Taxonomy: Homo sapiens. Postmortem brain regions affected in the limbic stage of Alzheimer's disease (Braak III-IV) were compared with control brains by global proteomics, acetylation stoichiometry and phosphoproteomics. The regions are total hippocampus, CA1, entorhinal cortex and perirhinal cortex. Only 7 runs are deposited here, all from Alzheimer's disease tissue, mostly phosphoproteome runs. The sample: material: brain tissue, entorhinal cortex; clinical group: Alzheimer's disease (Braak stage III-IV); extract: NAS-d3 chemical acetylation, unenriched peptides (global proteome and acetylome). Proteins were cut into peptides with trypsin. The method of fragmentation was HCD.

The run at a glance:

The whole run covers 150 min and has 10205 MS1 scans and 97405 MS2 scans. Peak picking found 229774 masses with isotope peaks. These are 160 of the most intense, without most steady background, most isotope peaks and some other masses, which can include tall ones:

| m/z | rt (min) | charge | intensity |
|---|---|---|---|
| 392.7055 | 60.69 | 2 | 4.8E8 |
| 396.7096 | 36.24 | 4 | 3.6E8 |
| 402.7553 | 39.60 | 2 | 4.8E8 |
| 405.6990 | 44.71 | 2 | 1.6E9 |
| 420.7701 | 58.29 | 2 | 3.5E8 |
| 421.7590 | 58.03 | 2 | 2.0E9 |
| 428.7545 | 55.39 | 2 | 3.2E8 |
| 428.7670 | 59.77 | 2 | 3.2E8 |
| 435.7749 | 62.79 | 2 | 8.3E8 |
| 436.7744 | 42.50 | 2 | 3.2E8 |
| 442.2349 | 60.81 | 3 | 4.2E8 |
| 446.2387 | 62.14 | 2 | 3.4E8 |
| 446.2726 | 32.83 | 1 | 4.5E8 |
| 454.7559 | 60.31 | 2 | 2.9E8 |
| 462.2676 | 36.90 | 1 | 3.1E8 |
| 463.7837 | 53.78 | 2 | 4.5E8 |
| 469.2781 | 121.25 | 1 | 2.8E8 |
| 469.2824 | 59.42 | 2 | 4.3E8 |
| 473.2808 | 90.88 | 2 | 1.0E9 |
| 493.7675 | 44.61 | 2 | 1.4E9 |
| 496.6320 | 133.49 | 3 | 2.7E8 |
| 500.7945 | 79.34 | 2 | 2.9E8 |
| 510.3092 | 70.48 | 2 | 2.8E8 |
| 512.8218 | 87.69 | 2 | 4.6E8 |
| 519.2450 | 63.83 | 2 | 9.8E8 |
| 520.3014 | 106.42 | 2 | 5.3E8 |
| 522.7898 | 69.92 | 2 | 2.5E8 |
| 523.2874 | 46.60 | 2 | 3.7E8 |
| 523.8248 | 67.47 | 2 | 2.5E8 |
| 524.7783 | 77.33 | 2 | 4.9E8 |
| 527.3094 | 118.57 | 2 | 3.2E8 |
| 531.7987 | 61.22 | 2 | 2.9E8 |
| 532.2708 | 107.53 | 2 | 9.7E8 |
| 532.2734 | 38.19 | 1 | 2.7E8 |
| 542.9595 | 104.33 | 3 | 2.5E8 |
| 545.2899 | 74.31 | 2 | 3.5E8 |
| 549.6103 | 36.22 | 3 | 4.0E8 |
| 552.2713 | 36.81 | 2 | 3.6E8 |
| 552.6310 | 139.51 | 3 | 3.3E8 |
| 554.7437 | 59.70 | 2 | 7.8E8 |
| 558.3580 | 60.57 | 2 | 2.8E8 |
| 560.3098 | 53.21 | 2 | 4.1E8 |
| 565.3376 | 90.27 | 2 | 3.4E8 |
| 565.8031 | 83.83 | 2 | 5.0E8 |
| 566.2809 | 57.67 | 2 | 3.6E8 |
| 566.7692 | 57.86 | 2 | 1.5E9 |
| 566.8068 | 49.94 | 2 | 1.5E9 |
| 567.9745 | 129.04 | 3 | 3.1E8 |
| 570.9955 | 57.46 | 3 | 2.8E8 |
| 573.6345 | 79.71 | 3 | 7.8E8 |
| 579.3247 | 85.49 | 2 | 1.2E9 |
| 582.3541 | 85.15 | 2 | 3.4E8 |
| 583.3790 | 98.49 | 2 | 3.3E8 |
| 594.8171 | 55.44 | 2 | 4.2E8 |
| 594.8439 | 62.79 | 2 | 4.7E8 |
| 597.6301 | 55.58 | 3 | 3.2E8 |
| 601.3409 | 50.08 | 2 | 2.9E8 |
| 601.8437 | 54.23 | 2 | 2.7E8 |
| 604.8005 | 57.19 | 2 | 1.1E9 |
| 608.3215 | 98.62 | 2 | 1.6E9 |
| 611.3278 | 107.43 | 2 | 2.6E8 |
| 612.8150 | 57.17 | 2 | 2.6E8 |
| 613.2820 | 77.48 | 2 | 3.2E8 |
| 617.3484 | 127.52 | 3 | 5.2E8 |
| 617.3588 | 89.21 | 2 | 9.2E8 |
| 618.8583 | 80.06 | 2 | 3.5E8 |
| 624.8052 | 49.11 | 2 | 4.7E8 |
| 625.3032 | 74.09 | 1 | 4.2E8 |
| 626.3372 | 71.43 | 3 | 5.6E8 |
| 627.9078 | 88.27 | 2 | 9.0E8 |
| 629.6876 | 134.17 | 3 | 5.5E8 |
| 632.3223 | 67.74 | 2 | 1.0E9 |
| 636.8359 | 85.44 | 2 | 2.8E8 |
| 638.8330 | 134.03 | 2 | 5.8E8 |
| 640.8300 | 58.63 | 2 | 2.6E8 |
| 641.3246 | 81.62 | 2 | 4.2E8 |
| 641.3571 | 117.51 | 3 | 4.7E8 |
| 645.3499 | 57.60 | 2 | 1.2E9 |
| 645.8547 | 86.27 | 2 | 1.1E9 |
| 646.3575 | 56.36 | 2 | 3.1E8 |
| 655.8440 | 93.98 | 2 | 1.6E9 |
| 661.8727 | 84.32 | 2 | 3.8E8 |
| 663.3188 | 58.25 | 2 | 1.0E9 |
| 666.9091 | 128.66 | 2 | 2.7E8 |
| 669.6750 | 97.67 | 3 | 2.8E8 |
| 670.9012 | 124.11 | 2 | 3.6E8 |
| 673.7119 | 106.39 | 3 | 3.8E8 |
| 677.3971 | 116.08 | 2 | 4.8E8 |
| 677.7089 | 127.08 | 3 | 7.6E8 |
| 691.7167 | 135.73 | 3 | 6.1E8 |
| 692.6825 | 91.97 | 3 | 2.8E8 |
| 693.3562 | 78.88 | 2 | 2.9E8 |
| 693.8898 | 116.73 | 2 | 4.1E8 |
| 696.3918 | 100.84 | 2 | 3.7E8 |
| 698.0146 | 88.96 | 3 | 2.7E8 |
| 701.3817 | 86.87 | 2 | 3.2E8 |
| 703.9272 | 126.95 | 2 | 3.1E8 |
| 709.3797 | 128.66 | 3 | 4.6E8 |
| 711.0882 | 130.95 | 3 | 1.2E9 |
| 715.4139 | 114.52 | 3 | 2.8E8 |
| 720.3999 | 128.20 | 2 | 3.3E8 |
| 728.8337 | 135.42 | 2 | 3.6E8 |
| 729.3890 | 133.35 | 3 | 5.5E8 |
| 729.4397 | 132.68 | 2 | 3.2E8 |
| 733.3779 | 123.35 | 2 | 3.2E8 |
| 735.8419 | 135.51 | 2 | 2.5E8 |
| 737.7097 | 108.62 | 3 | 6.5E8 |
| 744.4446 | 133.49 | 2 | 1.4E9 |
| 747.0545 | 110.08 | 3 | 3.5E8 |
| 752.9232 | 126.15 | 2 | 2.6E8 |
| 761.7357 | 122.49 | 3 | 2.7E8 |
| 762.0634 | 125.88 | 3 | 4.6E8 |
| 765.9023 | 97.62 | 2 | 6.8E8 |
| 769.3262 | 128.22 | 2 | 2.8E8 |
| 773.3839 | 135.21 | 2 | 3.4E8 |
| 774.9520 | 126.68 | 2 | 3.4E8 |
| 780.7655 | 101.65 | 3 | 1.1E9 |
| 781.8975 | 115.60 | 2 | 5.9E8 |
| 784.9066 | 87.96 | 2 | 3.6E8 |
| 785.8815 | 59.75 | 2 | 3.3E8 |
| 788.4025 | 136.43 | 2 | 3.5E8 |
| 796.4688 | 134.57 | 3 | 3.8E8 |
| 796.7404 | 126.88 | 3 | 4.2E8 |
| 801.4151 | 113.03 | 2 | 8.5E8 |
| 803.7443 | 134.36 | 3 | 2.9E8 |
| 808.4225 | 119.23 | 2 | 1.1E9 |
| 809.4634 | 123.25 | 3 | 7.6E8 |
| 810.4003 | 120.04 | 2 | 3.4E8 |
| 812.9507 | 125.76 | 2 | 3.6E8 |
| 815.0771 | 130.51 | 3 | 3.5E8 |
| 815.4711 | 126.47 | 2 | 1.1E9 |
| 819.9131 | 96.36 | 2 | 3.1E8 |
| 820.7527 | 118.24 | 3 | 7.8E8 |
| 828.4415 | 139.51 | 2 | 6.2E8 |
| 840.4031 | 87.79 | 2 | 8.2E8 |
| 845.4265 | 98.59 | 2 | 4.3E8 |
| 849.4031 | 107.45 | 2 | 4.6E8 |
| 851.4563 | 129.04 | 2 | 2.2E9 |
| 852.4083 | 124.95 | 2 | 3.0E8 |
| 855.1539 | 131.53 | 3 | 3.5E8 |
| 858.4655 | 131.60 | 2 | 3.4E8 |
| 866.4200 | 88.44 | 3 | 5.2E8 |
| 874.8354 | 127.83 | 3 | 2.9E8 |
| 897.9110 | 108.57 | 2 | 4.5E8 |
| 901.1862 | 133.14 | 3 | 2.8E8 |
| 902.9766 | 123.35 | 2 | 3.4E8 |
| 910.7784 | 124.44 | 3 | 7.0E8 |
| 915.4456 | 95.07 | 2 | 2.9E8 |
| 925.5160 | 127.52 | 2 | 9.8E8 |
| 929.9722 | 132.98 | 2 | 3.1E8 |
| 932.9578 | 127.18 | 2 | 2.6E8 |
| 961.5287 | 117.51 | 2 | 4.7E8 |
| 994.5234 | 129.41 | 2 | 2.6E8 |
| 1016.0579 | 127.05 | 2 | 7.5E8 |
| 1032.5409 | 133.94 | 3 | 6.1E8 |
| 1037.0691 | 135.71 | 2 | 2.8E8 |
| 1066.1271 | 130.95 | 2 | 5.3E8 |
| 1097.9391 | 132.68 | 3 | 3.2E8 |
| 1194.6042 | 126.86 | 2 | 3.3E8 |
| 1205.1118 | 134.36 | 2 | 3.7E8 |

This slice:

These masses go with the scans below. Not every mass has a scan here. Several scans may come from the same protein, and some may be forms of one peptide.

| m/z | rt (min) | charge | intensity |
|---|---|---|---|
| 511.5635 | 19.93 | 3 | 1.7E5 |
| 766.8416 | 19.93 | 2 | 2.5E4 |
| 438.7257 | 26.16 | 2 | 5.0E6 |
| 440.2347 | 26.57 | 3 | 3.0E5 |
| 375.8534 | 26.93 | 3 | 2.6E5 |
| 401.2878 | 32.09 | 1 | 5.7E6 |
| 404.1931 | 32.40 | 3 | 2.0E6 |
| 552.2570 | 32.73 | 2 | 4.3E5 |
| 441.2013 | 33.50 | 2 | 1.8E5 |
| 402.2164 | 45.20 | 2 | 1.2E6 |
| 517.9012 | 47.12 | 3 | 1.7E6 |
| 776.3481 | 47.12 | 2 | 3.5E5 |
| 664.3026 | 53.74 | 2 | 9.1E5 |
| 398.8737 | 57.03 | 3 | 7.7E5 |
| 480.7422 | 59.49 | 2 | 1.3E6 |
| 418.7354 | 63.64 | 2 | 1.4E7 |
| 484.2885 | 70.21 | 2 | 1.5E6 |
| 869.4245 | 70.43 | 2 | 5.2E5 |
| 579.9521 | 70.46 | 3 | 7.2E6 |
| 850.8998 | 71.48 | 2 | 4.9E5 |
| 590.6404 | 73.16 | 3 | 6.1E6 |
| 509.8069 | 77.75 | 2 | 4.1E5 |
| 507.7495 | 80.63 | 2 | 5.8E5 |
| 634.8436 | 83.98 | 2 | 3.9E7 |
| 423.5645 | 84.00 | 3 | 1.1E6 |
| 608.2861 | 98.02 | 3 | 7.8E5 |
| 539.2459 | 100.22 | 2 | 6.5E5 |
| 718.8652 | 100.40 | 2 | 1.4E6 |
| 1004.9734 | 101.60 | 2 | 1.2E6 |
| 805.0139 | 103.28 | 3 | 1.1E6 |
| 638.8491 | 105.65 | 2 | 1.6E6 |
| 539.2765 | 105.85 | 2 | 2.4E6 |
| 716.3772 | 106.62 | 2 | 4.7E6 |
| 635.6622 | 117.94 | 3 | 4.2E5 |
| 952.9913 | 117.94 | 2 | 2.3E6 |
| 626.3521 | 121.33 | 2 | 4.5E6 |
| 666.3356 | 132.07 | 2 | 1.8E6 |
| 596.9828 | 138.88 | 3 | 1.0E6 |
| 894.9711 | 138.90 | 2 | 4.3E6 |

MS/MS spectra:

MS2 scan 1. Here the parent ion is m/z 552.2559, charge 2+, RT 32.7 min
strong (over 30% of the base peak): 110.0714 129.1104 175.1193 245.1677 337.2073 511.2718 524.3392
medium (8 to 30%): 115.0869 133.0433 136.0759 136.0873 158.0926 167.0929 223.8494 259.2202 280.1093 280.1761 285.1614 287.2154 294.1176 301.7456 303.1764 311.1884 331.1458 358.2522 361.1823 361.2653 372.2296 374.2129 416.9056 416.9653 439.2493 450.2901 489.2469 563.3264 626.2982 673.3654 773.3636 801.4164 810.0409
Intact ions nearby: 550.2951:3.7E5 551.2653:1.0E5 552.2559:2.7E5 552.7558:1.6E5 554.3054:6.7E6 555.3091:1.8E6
Labelled peaks: {"110.0714": "immonium H", "133.0433": "immonium C(cam)", "158.0926": "y1-NH3+", "175.1193": "y1+", "303.1764": "y2+", "331.1458": "b3+", "374.2129": "y3+", "511.2718": "y4+", "626.2982": "y5+", "773.3636": "y6+"}
First choice: LGC(cam)FDHAQR (confidence 0.95)

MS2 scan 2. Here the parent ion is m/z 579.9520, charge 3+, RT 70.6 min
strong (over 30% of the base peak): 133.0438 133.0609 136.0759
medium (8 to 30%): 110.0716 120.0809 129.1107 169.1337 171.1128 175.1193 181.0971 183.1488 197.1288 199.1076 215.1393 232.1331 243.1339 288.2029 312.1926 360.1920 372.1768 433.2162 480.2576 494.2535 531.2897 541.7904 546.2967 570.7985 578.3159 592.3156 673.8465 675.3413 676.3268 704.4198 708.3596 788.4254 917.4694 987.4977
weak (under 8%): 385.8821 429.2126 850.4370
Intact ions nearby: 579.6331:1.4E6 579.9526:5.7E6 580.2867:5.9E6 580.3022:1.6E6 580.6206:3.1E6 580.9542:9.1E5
Labelled peaks: {"110.0716": "immonium H", "133.0438": "immonium C(cam)", "133.0609": "y1+", "136.0759": "immonium Y", "169.1337": "int(PV-CO)", "171.1128": "a2+", "181.0971": "b2-H2O+", "197.1288": "int(PV)", "199.1076": "b2+", "312.1926": "b3+", "360.1920": "int(PVY)", "494.2535": "b10++", "592.3156": "b12++", "673.8465": "b13++", "850.4370": "b9+", "987.4977": "b10+"}
First choice: TPLSAAAHTHPVYC(cam)VN (confidence 0.99)

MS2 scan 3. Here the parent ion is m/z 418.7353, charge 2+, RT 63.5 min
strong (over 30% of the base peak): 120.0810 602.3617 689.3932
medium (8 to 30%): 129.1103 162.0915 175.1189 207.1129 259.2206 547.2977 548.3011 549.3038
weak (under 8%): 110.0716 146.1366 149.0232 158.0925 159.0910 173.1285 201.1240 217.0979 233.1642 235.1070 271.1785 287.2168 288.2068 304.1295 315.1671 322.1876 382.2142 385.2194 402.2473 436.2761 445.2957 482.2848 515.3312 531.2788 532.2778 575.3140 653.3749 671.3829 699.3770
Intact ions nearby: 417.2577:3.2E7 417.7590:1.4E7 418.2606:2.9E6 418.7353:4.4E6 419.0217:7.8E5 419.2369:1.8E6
Labelled peaks: {"120.0810": "immonium F", "158.0925": "y1-NH3+", "173.1285": "int(SI-CO)", "175.1189": "y1+", "201.1240": "int(SI)", "207.1129": "a2+", "217.0979": "b2-H2O+", "235.1070": "b2+", "271.1785": "y2-NH3+", "288.2068": "y2+", "315.1671": "int(INS)", "602.3617": "y5+"}
First choice: SFINSIR (confidence 0.60)

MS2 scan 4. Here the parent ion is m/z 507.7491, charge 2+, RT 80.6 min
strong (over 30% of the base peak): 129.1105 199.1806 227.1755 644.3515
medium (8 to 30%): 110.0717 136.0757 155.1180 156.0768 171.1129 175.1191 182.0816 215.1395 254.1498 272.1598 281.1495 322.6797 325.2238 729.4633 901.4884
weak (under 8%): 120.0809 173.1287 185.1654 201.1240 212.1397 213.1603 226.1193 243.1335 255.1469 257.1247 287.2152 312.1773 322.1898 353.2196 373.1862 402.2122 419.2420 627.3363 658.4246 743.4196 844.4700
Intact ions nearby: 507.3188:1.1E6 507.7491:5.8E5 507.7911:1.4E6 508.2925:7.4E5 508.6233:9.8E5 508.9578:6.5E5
Labelled peaks: none made
First choice: no confident match

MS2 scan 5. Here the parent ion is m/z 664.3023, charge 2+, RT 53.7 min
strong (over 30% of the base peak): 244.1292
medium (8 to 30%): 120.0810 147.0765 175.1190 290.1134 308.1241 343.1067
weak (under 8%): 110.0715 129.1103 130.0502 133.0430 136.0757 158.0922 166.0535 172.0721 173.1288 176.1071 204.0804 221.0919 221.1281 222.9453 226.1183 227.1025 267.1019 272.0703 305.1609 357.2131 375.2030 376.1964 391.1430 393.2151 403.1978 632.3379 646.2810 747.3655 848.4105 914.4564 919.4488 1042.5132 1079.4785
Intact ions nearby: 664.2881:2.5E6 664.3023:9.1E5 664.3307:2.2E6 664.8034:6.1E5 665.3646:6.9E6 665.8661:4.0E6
Labelled peaks: {"120.0810": "immonium F", "133.0430": "immonium C(cam)", "158.0922": "y1-NH3+", "175.1190": "y1+", "221.1281": "a2+", "391.1430": "b3-H2O+", "632.3379": "y5+", "747.3655": "y6+", "848.4105": "y7+", "919.4488": "y8+", "1079.4785": "y9+"}
First choice: FTC(cam)ATDTENIR (confidence 0.99)

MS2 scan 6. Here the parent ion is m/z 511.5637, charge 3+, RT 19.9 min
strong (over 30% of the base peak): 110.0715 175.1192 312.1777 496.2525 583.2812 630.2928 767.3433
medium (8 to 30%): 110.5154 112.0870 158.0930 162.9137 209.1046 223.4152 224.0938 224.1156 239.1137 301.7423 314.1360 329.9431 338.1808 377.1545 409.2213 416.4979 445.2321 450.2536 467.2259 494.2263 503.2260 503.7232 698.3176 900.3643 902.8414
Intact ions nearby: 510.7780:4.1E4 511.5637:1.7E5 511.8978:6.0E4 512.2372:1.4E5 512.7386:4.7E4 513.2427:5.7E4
Labelled peaks: {"110.0715": "immonium H", "112.0870": "immonium R-NH3", "158.0930": "y1-NH3+", "175.1192": "y1+", "338.1808": "y2+", "409.2213": "y3+", "445.2321": "b4+", "496.2525": "y4+", "583.2812": "y5+", "698.3176": "y6+", "900.3643": "y8+"}
First choice: IGHHSTSDDSSAYR (confidence 0.99)

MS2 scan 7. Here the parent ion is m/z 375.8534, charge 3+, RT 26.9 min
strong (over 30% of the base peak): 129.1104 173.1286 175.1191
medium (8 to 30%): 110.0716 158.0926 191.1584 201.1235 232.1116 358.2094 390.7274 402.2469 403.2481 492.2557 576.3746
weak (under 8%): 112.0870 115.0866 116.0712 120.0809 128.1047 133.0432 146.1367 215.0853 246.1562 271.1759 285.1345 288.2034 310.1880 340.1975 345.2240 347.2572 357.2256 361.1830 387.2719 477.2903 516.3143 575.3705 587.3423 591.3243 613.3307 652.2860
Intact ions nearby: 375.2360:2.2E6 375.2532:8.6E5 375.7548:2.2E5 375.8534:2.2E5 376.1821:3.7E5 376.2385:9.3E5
Labelled peaks: {"110.0716": "immonium H", "112.0870": "immonium R-NH3", "120.0809": "immonium F", "158.0926": "y1-NH3+", "175.1191": "y1+", "246.1562": "y2+", "285.1345": "b2+", "361.1830": "y3+"}
First choice: HFLETHDAR (confidence 0.95)

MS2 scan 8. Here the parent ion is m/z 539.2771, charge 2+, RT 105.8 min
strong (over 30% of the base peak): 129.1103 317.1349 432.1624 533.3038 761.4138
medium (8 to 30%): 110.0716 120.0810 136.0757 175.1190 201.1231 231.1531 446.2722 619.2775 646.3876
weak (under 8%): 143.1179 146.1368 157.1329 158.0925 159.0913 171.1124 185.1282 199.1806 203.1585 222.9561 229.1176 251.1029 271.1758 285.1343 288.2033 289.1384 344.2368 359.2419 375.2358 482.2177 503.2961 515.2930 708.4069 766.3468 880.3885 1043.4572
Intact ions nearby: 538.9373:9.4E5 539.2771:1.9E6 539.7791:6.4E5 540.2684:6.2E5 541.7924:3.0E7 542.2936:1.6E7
Labelled peaks: {"157.1329": "int(LA-CO)", "158.0925": "y1-NH3+", "175.1190": "y1+", "185.1282": "int(LA)", "201.1231": "int(SL)", "229.1176": "int(DL)", "271.1758": "y2-NH3+", "288.2033": "y2+", "317.1349": "b2+", "375.2358": "y3+", "432.1624": "b3+", "515.2930": "y5-H2O+", "533.3038": "y5+", "646.3876": "y6+", "761.4138": "y7+"}
First choice: C(cam)RDLASSLR (confidence 0.98)

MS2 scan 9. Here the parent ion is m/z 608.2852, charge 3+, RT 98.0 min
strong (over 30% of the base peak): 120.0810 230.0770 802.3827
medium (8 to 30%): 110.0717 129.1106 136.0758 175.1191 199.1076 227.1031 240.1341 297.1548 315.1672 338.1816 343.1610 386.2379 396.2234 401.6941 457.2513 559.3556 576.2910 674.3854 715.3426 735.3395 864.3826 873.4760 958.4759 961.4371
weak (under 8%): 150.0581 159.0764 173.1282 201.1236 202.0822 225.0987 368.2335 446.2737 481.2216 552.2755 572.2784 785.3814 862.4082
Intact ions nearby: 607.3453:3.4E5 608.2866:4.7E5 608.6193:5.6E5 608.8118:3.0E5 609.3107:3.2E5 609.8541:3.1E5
Labelled peaks: {"110.0717": "immonium H", "120.0810": "immonium F", "136.0758": "immonium Y", "175.1191": "y1+", "225.0987": "b2+", "338.1816": "b3+", "457.2513": "y4+", "481.2216": "y8++", "552.2755": "b5+", "572.2784": "y5+", "715.3426": "b6+", "735.3395": "y6+", "862.4082": "b7+", "864.3826": "y7+", "961.4371": "y8+"}
First choice: SHLVDYFPEYDGPQR (confidence 0.99)

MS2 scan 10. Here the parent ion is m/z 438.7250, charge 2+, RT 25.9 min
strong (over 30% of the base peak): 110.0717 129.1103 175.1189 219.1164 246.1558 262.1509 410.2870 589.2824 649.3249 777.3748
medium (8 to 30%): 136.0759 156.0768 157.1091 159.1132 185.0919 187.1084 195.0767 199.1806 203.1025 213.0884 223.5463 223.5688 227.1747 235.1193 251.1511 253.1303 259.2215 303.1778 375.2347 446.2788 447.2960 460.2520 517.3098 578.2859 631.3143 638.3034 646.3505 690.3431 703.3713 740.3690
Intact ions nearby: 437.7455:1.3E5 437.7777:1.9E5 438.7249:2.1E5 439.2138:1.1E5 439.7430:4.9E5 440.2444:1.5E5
Labelled peaks: {"157.1091": "y1-H2O+", "159.1132": "a2+", "175.1189": "y1+", "187.1084": "b2+", "246.1558": "y2+", "460.2520": "y4+", "690.3431": "y6+", "777.3748": "y7+"}
First choice: VSTEVDAR (confidence 0.95); or ETEAALSR (confidence 0.05)
More than one peptide fits the precursor and some of the fragments.

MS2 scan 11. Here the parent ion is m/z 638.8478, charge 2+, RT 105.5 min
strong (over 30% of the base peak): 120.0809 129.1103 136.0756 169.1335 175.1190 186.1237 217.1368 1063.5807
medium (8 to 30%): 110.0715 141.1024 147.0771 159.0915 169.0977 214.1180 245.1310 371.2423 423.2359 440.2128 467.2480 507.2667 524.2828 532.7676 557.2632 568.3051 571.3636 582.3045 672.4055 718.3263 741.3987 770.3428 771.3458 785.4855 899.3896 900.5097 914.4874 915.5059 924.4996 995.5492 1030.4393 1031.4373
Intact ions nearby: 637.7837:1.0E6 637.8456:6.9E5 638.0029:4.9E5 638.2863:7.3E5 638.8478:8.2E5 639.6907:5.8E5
Labelled peaks: {"136.0756": "immonium Y", "175.1190": "y1+", "186.1237": "a2+", "214.1180": "b2+", "371.2423": "y3+", "571.3636": "y5+", "672.4055": "y6+", "785.4855": "y7+", "900.5097": "y8+", "1063.5807": "y9+"}
First choice: NVYDLTSIPVR (confidence 0.99)

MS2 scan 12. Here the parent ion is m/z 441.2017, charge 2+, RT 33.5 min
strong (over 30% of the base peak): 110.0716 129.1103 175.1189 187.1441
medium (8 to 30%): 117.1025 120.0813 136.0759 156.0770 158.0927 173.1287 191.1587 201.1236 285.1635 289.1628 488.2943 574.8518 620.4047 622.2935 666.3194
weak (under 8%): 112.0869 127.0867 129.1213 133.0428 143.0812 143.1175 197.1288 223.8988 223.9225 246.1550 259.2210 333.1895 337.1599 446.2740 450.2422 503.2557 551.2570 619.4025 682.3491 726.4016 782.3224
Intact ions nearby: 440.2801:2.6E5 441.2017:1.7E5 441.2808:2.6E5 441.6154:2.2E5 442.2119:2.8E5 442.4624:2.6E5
Labelled peaks: {"112.0869": "immonium R-NH3", "120.0813": "immonium F", "133.0428": "immonium C(cam)", "158.0927": "y1-NH3+", "175.1189": "y1+", "289.1628": "y2+", "551.2570": "y4+", "622.2935": "y5+", "782.3224": "y6+"}
First choice: VC(cam)AFDNR (confidence 0.90)

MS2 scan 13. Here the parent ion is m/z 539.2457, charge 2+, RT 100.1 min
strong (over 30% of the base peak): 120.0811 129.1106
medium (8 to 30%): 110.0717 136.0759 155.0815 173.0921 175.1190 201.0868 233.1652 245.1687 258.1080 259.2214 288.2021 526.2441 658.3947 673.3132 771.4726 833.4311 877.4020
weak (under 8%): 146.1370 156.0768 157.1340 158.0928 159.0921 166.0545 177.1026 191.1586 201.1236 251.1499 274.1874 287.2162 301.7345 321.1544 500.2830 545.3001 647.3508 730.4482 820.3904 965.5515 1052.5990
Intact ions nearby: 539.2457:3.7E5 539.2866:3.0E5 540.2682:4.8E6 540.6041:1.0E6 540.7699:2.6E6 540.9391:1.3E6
Labelled peaks: {"120.0811": "immonium F", "136.0759": "immonium Y", "158.0928": "y1-NH3+", "173.0921": "a2+", "175.1190": "y1+", "201.0868": "b2+", "258.1080": "b3+", "321.1544": "y2-NH3+", "526.2441": "y4+", "673.3132": "y5+", "877.4020": "y7+"}
First choice: AEGFFGMYR (confidence 0.99)

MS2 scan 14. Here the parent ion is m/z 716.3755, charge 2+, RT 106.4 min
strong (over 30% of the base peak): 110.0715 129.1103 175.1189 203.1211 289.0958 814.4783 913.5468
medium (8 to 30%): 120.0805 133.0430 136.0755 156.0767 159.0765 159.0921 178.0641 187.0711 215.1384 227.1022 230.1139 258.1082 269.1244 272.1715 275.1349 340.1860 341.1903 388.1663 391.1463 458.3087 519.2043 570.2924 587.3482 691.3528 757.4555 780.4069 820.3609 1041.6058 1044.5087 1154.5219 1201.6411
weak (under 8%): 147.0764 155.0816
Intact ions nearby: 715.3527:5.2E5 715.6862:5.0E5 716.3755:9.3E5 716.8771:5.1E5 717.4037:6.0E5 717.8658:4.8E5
Labelled peaks: {"133.0430": "immonium C(cam)", "175.1189": "y1+", "203.1211": "a2+", "388.1663": "int(VC(cam)Q)", "391.1463": "b3+", "458.3087": "y4+", "519.2043": "b4+", "587.3482": "y5+", "757.4555": "y7+", "814.4783": "y8+", "913.5468": "y9+", "1041.6058": "y10+", "1201.6411": "y11+"}
First choice: MVC(cam)QVGGIEALVR (confidence 0.99)

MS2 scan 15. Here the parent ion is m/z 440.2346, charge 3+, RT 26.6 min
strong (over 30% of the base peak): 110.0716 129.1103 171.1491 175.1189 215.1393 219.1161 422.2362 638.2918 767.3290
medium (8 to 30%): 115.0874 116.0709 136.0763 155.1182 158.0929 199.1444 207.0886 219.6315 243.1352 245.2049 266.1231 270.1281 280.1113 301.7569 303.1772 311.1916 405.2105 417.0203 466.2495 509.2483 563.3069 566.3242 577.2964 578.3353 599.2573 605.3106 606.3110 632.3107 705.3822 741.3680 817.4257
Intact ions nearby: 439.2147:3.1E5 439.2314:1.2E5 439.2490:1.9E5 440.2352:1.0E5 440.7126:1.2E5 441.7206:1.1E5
Labelled peaks: none made
First choice: no reliable match

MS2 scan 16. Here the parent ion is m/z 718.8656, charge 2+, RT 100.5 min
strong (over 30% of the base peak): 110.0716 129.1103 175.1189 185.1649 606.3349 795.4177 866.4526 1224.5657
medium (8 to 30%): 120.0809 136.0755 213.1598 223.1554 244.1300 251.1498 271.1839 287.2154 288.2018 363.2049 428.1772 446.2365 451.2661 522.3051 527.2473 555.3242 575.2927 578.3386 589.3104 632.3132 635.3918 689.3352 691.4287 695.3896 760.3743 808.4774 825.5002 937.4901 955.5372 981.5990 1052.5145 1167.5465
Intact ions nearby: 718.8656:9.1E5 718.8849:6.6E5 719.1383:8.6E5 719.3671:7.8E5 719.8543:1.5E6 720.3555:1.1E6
Labelled peaks: {"136.0755": "immonium Y", "175.1189": "y1+", "185.1649": "a2+", "213.1598": "b2+", "288.2018": "y2+", "451.2661": "y3+", "522.3051": "y4+", "635.3918": "y5+", "795.4177": "y6+", "866.4526": "y7+", "937.4901": "y8+", "1052.5145": "y9+", "1167.5465": "y10+", "1224.5657": "y11+"}
First choice: LVGDDAAC(cam)IAYIR (confidence 0.99)

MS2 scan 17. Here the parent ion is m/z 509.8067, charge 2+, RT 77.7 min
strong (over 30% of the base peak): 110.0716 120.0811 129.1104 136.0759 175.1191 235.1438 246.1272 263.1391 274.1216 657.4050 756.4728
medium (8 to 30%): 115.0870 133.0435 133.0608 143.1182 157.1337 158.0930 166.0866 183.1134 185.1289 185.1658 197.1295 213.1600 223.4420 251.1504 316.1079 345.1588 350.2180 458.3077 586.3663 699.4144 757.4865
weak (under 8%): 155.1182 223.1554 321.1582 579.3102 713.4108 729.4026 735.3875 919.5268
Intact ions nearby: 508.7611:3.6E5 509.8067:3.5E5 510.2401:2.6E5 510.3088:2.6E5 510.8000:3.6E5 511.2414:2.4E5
Labelled peaks: {"136.0759": "immonium Y", "158.0930": "y1-NH3+", "175.1191": "y1+", "185.1658": "int(LV-CO)", "213.1600": "int(LV)", "235.1438": "a2+", "263.1391": "b2+", "458.3077": "y4+", "586.3663": "y5+", "657.4050": "y6+", "756.4728": "y7+"}
First choice: VYVAQLVAR (confidence 0.99)

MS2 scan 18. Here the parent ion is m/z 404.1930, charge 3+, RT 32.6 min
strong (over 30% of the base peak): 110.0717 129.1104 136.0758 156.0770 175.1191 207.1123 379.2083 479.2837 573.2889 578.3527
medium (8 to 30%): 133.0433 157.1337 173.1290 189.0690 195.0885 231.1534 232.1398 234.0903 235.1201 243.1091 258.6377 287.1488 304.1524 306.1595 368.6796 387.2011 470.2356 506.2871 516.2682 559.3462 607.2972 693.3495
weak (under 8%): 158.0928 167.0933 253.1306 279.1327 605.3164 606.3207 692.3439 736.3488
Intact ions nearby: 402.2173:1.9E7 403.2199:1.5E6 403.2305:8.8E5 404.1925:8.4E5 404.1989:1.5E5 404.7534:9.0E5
Labelled peaks: {"110.0717": "immonium H", "133.0433": "a1+", "156.0770": "y1+", "234.0903": "a2+", "243.1091": "y2+", "304.1524": "y5++", "470.2356": "y4+", "607.2972": "y5+"}
First choice: C(cam)TAGTLHNLSH (confidence 0.50)

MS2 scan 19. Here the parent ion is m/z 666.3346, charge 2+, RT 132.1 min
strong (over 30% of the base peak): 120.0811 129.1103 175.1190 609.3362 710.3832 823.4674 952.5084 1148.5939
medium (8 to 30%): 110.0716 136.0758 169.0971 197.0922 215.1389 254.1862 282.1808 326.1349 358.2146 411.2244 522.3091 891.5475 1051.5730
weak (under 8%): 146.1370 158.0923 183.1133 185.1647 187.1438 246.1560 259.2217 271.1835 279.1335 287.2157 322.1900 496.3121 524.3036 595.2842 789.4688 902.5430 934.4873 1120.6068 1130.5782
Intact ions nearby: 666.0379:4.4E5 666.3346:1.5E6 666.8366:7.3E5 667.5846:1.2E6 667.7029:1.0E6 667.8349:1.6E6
Labelled peaks: {"120.0811": "immonium F", "158.0923": "y1-NH3+", "175.1190": "y1+", "183.1133": "b2-H3PO4+", "187.1438": "int(LT-CO)", "215.1389": "int(LT)", "282.1808": "b3-H3PO4+", "322.1900": "y2+", "411.2244": "b4-H3PO4+", "522.3091": "y4+", "524.3036": "b5-H3PO4+", "609.3362": "y5+", "710.3832": "y6+", "823.4674": "y7+", "952.5084": "y8+", "1051.5730": "y9+", "1120.6068": "y10-H3PO4+"}
First choice: LS(ph)VELTSSLFR (confidence 0.99)

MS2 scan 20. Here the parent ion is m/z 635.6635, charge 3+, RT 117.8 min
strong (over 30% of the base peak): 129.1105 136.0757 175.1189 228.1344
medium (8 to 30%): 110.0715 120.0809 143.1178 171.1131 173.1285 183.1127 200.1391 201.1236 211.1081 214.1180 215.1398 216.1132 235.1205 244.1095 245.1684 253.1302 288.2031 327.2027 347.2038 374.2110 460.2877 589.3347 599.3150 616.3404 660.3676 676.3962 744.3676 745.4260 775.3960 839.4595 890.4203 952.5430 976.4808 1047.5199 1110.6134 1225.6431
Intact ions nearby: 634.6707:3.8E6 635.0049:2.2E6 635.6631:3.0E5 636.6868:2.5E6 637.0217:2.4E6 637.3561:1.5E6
Labelled peaks: {"136.0757": "immonium Y", "143.1178": "a2+", "171.1131": "b2+", "175.1189": "y1+", "327.2027": "int(VNL)", "347.2038": "y3+", "460.2877": "y4+", "589.3347": "y5+", "660.3676": "y6+", "775.3960": "y7+", "890.4203": "y8+"}
First choice: AVVNLINYQDDAELATR (confidence 0.99)

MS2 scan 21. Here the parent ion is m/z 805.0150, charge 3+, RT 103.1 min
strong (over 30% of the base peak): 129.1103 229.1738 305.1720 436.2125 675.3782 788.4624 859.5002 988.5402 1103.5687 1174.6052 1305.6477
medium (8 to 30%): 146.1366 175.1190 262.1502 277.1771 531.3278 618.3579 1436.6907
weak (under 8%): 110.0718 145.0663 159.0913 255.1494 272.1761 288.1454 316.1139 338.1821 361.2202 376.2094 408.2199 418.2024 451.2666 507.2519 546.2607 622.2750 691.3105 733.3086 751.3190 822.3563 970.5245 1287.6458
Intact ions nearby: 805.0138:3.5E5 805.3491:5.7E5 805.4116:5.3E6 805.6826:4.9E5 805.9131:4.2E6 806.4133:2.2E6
Labelled peaks: none made
First choice: unidentified

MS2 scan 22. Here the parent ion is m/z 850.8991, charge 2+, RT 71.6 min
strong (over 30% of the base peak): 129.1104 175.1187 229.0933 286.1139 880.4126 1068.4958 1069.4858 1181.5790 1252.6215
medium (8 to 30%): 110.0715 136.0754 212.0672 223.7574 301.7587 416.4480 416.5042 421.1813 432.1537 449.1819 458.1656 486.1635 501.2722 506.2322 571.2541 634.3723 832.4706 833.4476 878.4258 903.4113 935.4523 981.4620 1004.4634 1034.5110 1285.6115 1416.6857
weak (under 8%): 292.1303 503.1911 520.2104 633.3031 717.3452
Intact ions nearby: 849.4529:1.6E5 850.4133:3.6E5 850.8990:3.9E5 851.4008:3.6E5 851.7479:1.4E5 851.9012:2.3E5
Labelled peaks: {"136.0754": "immonium Y", "175.1187": "y1+", "212.0672": "b2-NH3+", "229.0933": "b2+", "286.1139": "b3+", "292.1303": "int(QY)", "421.1813": "a4+", "432.1537": "b4-NH3+", "449.1819": "b4+", "503.1911": "b5-NH3+", "520.2104": "b5+", "633.3031": "b6+", "880.4126": "y7+", "981.4620": "y8+", "1068.4958": "y9+", "1181.5790": "y10+", "1252.6215": "y11+"}
First choice: NNGYAISTPTSEQYR (confidence 0.99)

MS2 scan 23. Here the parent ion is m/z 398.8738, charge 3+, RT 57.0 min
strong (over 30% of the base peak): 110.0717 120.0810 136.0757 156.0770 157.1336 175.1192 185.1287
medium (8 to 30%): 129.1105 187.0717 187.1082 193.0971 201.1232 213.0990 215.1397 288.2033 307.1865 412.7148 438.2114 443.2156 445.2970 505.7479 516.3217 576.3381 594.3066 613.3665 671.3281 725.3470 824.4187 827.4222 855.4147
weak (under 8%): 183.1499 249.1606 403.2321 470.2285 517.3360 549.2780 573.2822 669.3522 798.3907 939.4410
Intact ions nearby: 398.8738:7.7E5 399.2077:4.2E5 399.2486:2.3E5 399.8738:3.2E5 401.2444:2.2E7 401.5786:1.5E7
Labelled peaks: {"110.0717": "immonium H", "156.0770": "y1+", "157.1336": "a2+", "185.1287": "b2+", "187.0717": "int(AD)", "213.0990": "y2+", "412.7148": "y7++", "438.2114": "y4+", "470.2285": "y8++", "505.7479": "y9++", "594.3066": "y5+", "725.3470": "y6+", "824.4187": "y7+", "939.4410": "y8+"}
First choice: ALADVMRPQGH (confidence 0.99)

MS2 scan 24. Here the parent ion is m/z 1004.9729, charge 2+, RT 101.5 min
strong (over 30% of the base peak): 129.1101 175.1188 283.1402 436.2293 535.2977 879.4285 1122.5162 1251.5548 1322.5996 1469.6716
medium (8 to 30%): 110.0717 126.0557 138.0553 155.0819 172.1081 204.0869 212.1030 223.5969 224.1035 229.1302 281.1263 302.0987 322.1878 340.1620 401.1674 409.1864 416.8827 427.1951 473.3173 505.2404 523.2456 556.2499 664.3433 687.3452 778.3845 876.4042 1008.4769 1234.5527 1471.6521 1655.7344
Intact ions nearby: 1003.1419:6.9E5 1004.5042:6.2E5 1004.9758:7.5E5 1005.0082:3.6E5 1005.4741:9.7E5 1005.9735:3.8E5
Labelled peaks: {"155.0819": "int(GP)", "175.1188": "y1+", "212.1030": "int(GPG)", "283.1402": "int(PGQ)", "322.1878": "y2+", "340.1620": "int(GPGQ)", "436.2293": "y3+", "523.2456": "b6-NH3+", "535.2977": "y4+", "664.3433": "y5+", "687.3452": "b7+", "778.3845": "y6+", "876.4042": "y15++", "879.4285": "y7+", "1008.4769": "y8+", "1122.5162": "y9+", "1251.5548": "y10+", "1322.5996": "y11+", "1469.6716": "y12+"}
First choice: LSGPGQFAENETNEVNFR (confidence 0.99)

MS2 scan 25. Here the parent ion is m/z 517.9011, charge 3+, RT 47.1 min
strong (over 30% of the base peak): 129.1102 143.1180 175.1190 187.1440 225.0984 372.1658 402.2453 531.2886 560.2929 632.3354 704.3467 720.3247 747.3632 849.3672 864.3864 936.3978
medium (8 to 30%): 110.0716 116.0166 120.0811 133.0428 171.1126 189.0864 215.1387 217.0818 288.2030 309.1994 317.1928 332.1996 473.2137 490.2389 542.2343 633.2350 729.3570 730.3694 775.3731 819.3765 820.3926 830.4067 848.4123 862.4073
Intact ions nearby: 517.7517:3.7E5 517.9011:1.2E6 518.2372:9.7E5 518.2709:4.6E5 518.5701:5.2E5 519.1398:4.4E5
Relative to scan 5, this peptide measures about 224.09 Da heavier. Recurring here: scan 5's y1+, y5+, y6+ and y7+.
Labelled peaks: {"110.0716": "immonium H", "120.0811": "immonium F", "133.0428": "immonium C(cam)", "175.1190": "y1+", "189.0864": "int(TD-CO)", "217.0818": "int(TD)", "225.0984": "b2+", "288.2030": "y2+", "372.1658": "b3+", "402.2453": "y3+", "473.2137": "b4+", "531.2886": "y4+", "632.3354": "y5+", "729.3570": "y6-H2O+", "747.3632": "y6+", "830.4067": "y7-H2O+", "848.4123": "y7+"}
First choice: SHFTC(cam)ATDTENIR (confidence 0.99)

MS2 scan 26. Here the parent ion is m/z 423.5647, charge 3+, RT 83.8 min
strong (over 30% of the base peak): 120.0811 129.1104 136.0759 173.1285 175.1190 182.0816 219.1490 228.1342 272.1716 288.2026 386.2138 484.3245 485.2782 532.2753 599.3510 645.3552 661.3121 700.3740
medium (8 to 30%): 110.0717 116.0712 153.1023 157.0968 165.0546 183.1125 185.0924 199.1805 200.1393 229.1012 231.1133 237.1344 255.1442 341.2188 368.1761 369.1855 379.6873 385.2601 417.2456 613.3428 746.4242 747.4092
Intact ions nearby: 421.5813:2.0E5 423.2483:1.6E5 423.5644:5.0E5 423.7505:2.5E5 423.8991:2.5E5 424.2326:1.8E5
Labelled peaks: {"175.1190": "y1+", "200.1393": "a2+", "228.1342": "b2+", "255.1442": "y2-NH3+", "272.1716": "y2+", "341.2188": "b3+", "369.1855": "y3-NH3+", "386.2138": "y3+", "485.2782": "y4+", "613.3428": "y5+", "700.3740": "y6+"}
First choice: LNIPMSQVNPR (confidence 0.99)

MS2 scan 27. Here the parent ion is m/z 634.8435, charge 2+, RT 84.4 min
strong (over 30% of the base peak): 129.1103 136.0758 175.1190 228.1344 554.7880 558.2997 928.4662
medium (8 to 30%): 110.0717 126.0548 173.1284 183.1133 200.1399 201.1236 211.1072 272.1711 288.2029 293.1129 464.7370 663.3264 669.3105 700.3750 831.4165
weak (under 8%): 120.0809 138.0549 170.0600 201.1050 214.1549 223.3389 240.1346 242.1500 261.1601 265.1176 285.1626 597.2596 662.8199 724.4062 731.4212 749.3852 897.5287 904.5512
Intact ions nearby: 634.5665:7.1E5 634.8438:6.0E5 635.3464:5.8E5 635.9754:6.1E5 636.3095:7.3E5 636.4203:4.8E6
Same neutral mass as scan 26, at another charge. The peaks in common include that scan's b2+, y1+, y2+ and y6+.
Labelled peaks: {"175.1190": "y1+", "200.1399": "a2+", "211.1072": "b2-NH3+", "228.1344": "b2+", "272.1711": "y2+", "464.7370": "y8++", "700.3750": "y6+", "831.4165": "y7+", "928.4662": "y8+"}
First choice: LNIPMSQVNPR (confidence 0.99)

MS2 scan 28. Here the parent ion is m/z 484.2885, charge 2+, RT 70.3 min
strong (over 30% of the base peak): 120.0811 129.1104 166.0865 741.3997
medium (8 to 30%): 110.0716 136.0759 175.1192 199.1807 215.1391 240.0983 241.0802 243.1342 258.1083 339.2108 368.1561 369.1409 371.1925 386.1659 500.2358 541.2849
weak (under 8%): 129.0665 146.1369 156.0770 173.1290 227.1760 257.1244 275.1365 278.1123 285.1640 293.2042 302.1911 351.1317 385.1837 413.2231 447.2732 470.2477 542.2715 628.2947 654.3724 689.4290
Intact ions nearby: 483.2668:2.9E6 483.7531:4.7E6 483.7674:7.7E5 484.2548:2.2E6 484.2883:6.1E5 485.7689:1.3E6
Labelled peaks: {"110.0716": "immonium H", "175.1192": "y1+", "199.1807": "a2+", "227.1760": "b2+", "470.2477": "y4+", "541.2849": "y5+", "654.3724": "y6+", "741.3997": "y7+"}
First choice: LISLATGHR (confidence 0.99)

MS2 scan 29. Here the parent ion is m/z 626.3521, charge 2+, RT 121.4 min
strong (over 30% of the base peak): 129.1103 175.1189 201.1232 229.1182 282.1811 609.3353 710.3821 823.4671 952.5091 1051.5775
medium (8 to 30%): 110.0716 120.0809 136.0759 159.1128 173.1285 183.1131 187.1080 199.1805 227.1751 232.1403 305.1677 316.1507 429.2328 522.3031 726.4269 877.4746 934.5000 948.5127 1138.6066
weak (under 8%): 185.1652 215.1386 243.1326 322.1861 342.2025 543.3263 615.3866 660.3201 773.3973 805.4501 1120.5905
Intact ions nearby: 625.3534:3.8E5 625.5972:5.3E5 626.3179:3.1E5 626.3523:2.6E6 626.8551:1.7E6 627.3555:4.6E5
Against scan 19, the neutral mass is about 79.97 Da lighter. Shared peaks include that scan's y1+, y2+, y4+, y5+, y6+, y7+, y8+ and y9+.
Labelled peaks: {"120.0809": "immonium F", "159.1128": "int(SV-CO)", "173.1285": "a2+", "175.1189": "y1+", "183.1131": "b2-H2O+", "187.1080": "int(SV)", "201.1232": "b2+", "215.1386": "int(LT)", "229.1182": "int(VE)", "243.1326": "int(EL)", "282.1811": "b3-H2O+", "305.1677": "y5++", "316.1507": "int(SVE)", "322.1861": "y2+", "342.2025": "int(VEL)", "429.2328": "b4+", "522.3031": "y4+", "609.3353": "y5+", "710.3821": "y6+", "805.4501": "y7-H2O+", "823.4671": "y7+", "934.5000": "y8-H2O+", "952.5091": "y8+", "1051.5775": "y9+", "1120.5905": "y10-H2O+", "1138.6066": "y10+"}
First choice: LSVELTSSLFR (confidence 0.99)

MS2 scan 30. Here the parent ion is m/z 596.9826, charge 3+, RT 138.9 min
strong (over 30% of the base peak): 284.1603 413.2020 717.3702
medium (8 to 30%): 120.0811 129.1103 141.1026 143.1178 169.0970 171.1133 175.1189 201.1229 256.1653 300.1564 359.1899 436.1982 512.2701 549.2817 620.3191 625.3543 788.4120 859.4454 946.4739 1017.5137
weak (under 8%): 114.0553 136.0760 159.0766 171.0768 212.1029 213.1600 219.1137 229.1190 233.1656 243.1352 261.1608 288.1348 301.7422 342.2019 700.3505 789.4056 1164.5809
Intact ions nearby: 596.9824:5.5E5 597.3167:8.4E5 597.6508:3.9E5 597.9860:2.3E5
Labelled peaks: {"114.0553": "b1+", "120.0811": "immonium F", "141.1026": "int(AP-CO)", "143.1178": "int(GL-CO)", "159.0766": "int(AS)", "169.0970": "int(AP)", "171.0768": "b2+", "171.1133": "int(GL)", "175.1189": "y1+", "201.1229": "int(EV-CO)", "213.1600": "int(VL)", "219.1137": "int(FA)", "229.1190": "int(EV)", "233.1656": "int(LF-CO)", "243.1352": "int(LE)", "256.1653": "a3+", "261.1608": "int(LF)", "284.1603": "b3+", "300.1564": "int(GLE)", "342.2019": "int(LEV)", "359.1899": "y6++", "413.2020": "b4+", "436.1982": "y3+", "512.2701": "b5+", "549.2817": "y4+", "620.3191": "y5+", "625.3543": "b6+", "700.3505": "y6-NH3+", "717.3702": "y6+", "788.4120": "y7+", "859.4454": "y8+", "946.4739": "y9+", "1017.5137": "y10+", "1164.5809": "y11+"}
First choice: (ac)-AGLEVLFASAAPAITC(cam)R (confidence 0.99)

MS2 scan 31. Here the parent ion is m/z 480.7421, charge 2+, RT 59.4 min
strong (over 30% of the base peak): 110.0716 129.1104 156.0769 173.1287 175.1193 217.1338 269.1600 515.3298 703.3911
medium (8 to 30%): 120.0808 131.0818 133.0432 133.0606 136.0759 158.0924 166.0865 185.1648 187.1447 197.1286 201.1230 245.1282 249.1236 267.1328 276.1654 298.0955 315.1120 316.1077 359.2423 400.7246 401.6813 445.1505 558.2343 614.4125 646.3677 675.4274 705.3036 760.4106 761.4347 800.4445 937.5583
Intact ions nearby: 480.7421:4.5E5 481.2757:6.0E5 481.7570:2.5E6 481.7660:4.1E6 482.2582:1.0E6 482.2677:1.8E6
Labelled peaks: {"133.0432": "a1+", "158.0924": "y1-NH3+", "175.1193": "y1+", "315.1120": "b3+", "359.2423": "y3+", "400.7246": "y8++", "515.3298": "y5+", "646.3677": "y6+", "703.3911": "y7+", "800.4445": "y8+"}
First choice: C(cam)PGMGVALR (confidence 0.99)

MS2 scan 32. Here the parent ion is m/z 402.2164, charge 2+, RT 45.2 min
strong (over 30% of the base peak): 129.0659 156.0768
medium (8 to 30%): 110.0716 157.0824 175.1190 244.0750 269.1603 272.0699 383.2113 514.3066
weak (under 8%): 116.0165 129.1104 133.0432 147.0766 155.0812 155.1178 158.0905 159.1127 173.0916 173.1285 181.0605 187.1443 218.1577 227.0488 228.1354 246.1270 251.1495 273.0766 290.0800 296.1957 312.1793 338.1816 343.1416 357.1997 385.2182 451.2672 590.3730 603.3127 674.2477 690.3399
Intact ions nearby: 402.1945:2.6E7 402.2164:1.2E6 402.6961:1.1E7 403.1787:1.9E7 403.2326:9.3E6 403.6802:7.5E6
Labelled peaks: {"158.0905": "y1-NH3+", "173.1285": "a2+", "175.1190": "y1+", "296.1957": "b3-H2O+", "603.3127": "y5+", "690.3399": "y6+"}
First choice: LSLEADR (confidence 0.45); or LSLEGER (confidence 0.15)
More than one peptide fits the precursor and some of the fragments.

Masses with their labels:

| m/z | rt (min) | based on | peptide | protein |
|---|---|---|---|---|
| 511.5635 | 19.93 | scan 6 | IGHHSTSDDSSAYR | BCKDHA |
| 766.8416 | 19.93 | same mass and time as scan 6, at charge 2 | IGHHSTSDDSSAYR | BCKDHA |
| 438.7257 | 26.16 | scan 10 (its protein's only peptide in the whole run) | VSTEVDAR | TALDO1 (rests on one peptide) |
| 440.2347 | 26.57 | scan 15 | not assigned | - |
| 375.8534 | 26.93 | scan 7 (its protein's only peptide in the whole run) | HFLETHDAR | BLTP1 (rests on one peptide) |
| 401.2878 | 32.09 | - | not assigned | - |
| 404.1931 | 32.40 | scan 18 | C(cam)TAGTLHNLSH (uncertain) | CTNNB1, if the peptide is right |
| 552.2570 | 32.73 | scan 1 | LGC(cam)FDHAQR | UBE2O |
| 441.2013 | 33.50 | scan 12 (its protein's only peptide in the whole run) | VC(cam)AFDNR | GIMAP1 (rests on one peptide) |
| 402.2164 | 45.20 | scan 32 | LSLEADR (only a guess) | FAF1, if the peptide is right |
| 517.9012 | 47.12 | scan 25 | SHFTC(cam)ATDTENIR | GNAQ (or a close relative) |
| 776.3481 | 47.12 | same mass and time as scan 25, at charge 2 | SHFTC(cam)ATDTENIR | GNAQ (or a close relative) |
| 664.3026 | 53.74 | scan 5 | FTC(cam)ATDTENIR | GNAQ (or a close relative) |
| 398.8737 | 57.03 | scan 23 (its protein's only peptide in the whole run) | ALADVMRPQGH | SHISA9 (rests on one peptide) |
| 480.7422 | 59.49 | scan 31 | C(cam)PGMGVALR | ATP1A2 (or a close relative) |
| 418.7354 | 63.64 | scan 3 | SFINSIR (uncertain) | - |
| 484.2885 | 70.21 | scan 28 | LISLATGHR | ANXA6 |
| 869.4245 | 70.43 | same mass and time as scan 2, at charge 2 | TPLSAAAHTHPVYC(cam)VN | DYNC1I1 (or a close relative) |
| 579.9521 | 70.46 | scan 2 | TPLSAAAHTHPVYC(cam)VN | DYNC1I1 (or a close relative) |
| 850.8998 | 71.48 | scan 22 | NNGYAISTPTSEQYR | BCKDHA |
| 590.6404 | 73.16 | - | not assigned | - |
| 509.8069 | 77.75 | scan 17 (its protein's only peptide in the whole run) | VYVAQLVAR | GJC2 (rests on one peptide) |
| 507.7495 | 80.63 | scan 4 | not assigned | - |
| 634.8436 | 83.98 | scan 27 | LNIPMSQVNPR | ATP1A2 |
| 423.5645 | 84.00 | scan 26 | LNIPMSQVNPR | ATP1A2 |
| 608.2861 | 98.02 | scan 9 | SHLVDYFPEYDGPQR | GNAQ |
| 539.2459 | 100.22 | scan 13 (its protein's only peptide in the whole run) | AEGFFGMYR | SLC25A18 (rests on one peptide) |
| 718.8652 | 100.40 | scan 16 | LVGDDAAC(cam)IAYIR | CAMK2D |
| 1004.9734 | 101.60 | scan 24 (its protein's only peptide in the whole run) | LSGPGQFAENETNEVNFR | ELOC (rests on one peptide) |
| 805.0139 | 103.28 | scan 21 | not assigned | - |
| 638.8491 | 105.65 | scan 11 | NVYDLTSIPVR | FAF1 |
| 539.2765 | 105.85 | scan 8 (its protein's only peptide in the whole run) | C(cam)RDLASSLR | CUL9 (rests on one peptide) |
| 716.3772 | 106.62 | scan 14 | MVC(cam)QVGGIEALVR | CTNNB1 |
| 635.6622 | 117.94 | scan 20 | AVVNLINYQDDAELATR | CTNNB1 |
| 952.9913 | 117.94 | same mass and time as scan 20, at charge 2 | AVVNLINYQDDAELATR | CTNNB1 |
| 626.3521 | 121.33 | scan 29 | LSVELTSSLFR | CTNNB1 |
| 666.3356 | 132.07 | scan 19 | LS(ph)VELTSSLFR | CTNNB1 |
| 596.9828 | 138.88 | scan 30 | (ac)-AGLEVLFASAAPAITC(cam)R | PSMF1 |
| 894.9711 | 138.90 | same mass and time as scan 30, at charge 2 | (ac)-AGLEVLFASAAPAITC(cam)R | PSMF1 |

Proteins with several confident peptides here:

- Scans 5, 9 and 25: 3 peptides of Guanine nucleotide-binding protein G(q) subunit alpha (GNAQ, P50148). These scans cover residues 286-300 and 326-338 of its 359 residues. 2 of the peptides could also come from a close relative.
- Scans 6 and 22: 2 peptides of 2-oxoisovalerate dehydrogenase subunit alpha, mitochondrial (BCKDHA, P12694). These scans cover residues 266-280 and 333-346 of its 445 residues.
- Scans 14, 19, 20 and 29: 3 peptides of Catenin beta-1 (CTNNB1, P35222). These scans cover residues 135-151, 437-449 and 674-684 of its 781 residues. Scan 18 may belong here too.
- Scans 26, 27 and 31: 2 peptides of Sodium/potassium-transporting ATPase subunit alpha-2 (ATP1A2, P50993). These scans cover residues 645-655 and 968-976 of its 1020 residues. 1 of the peptides could also come from a close relative.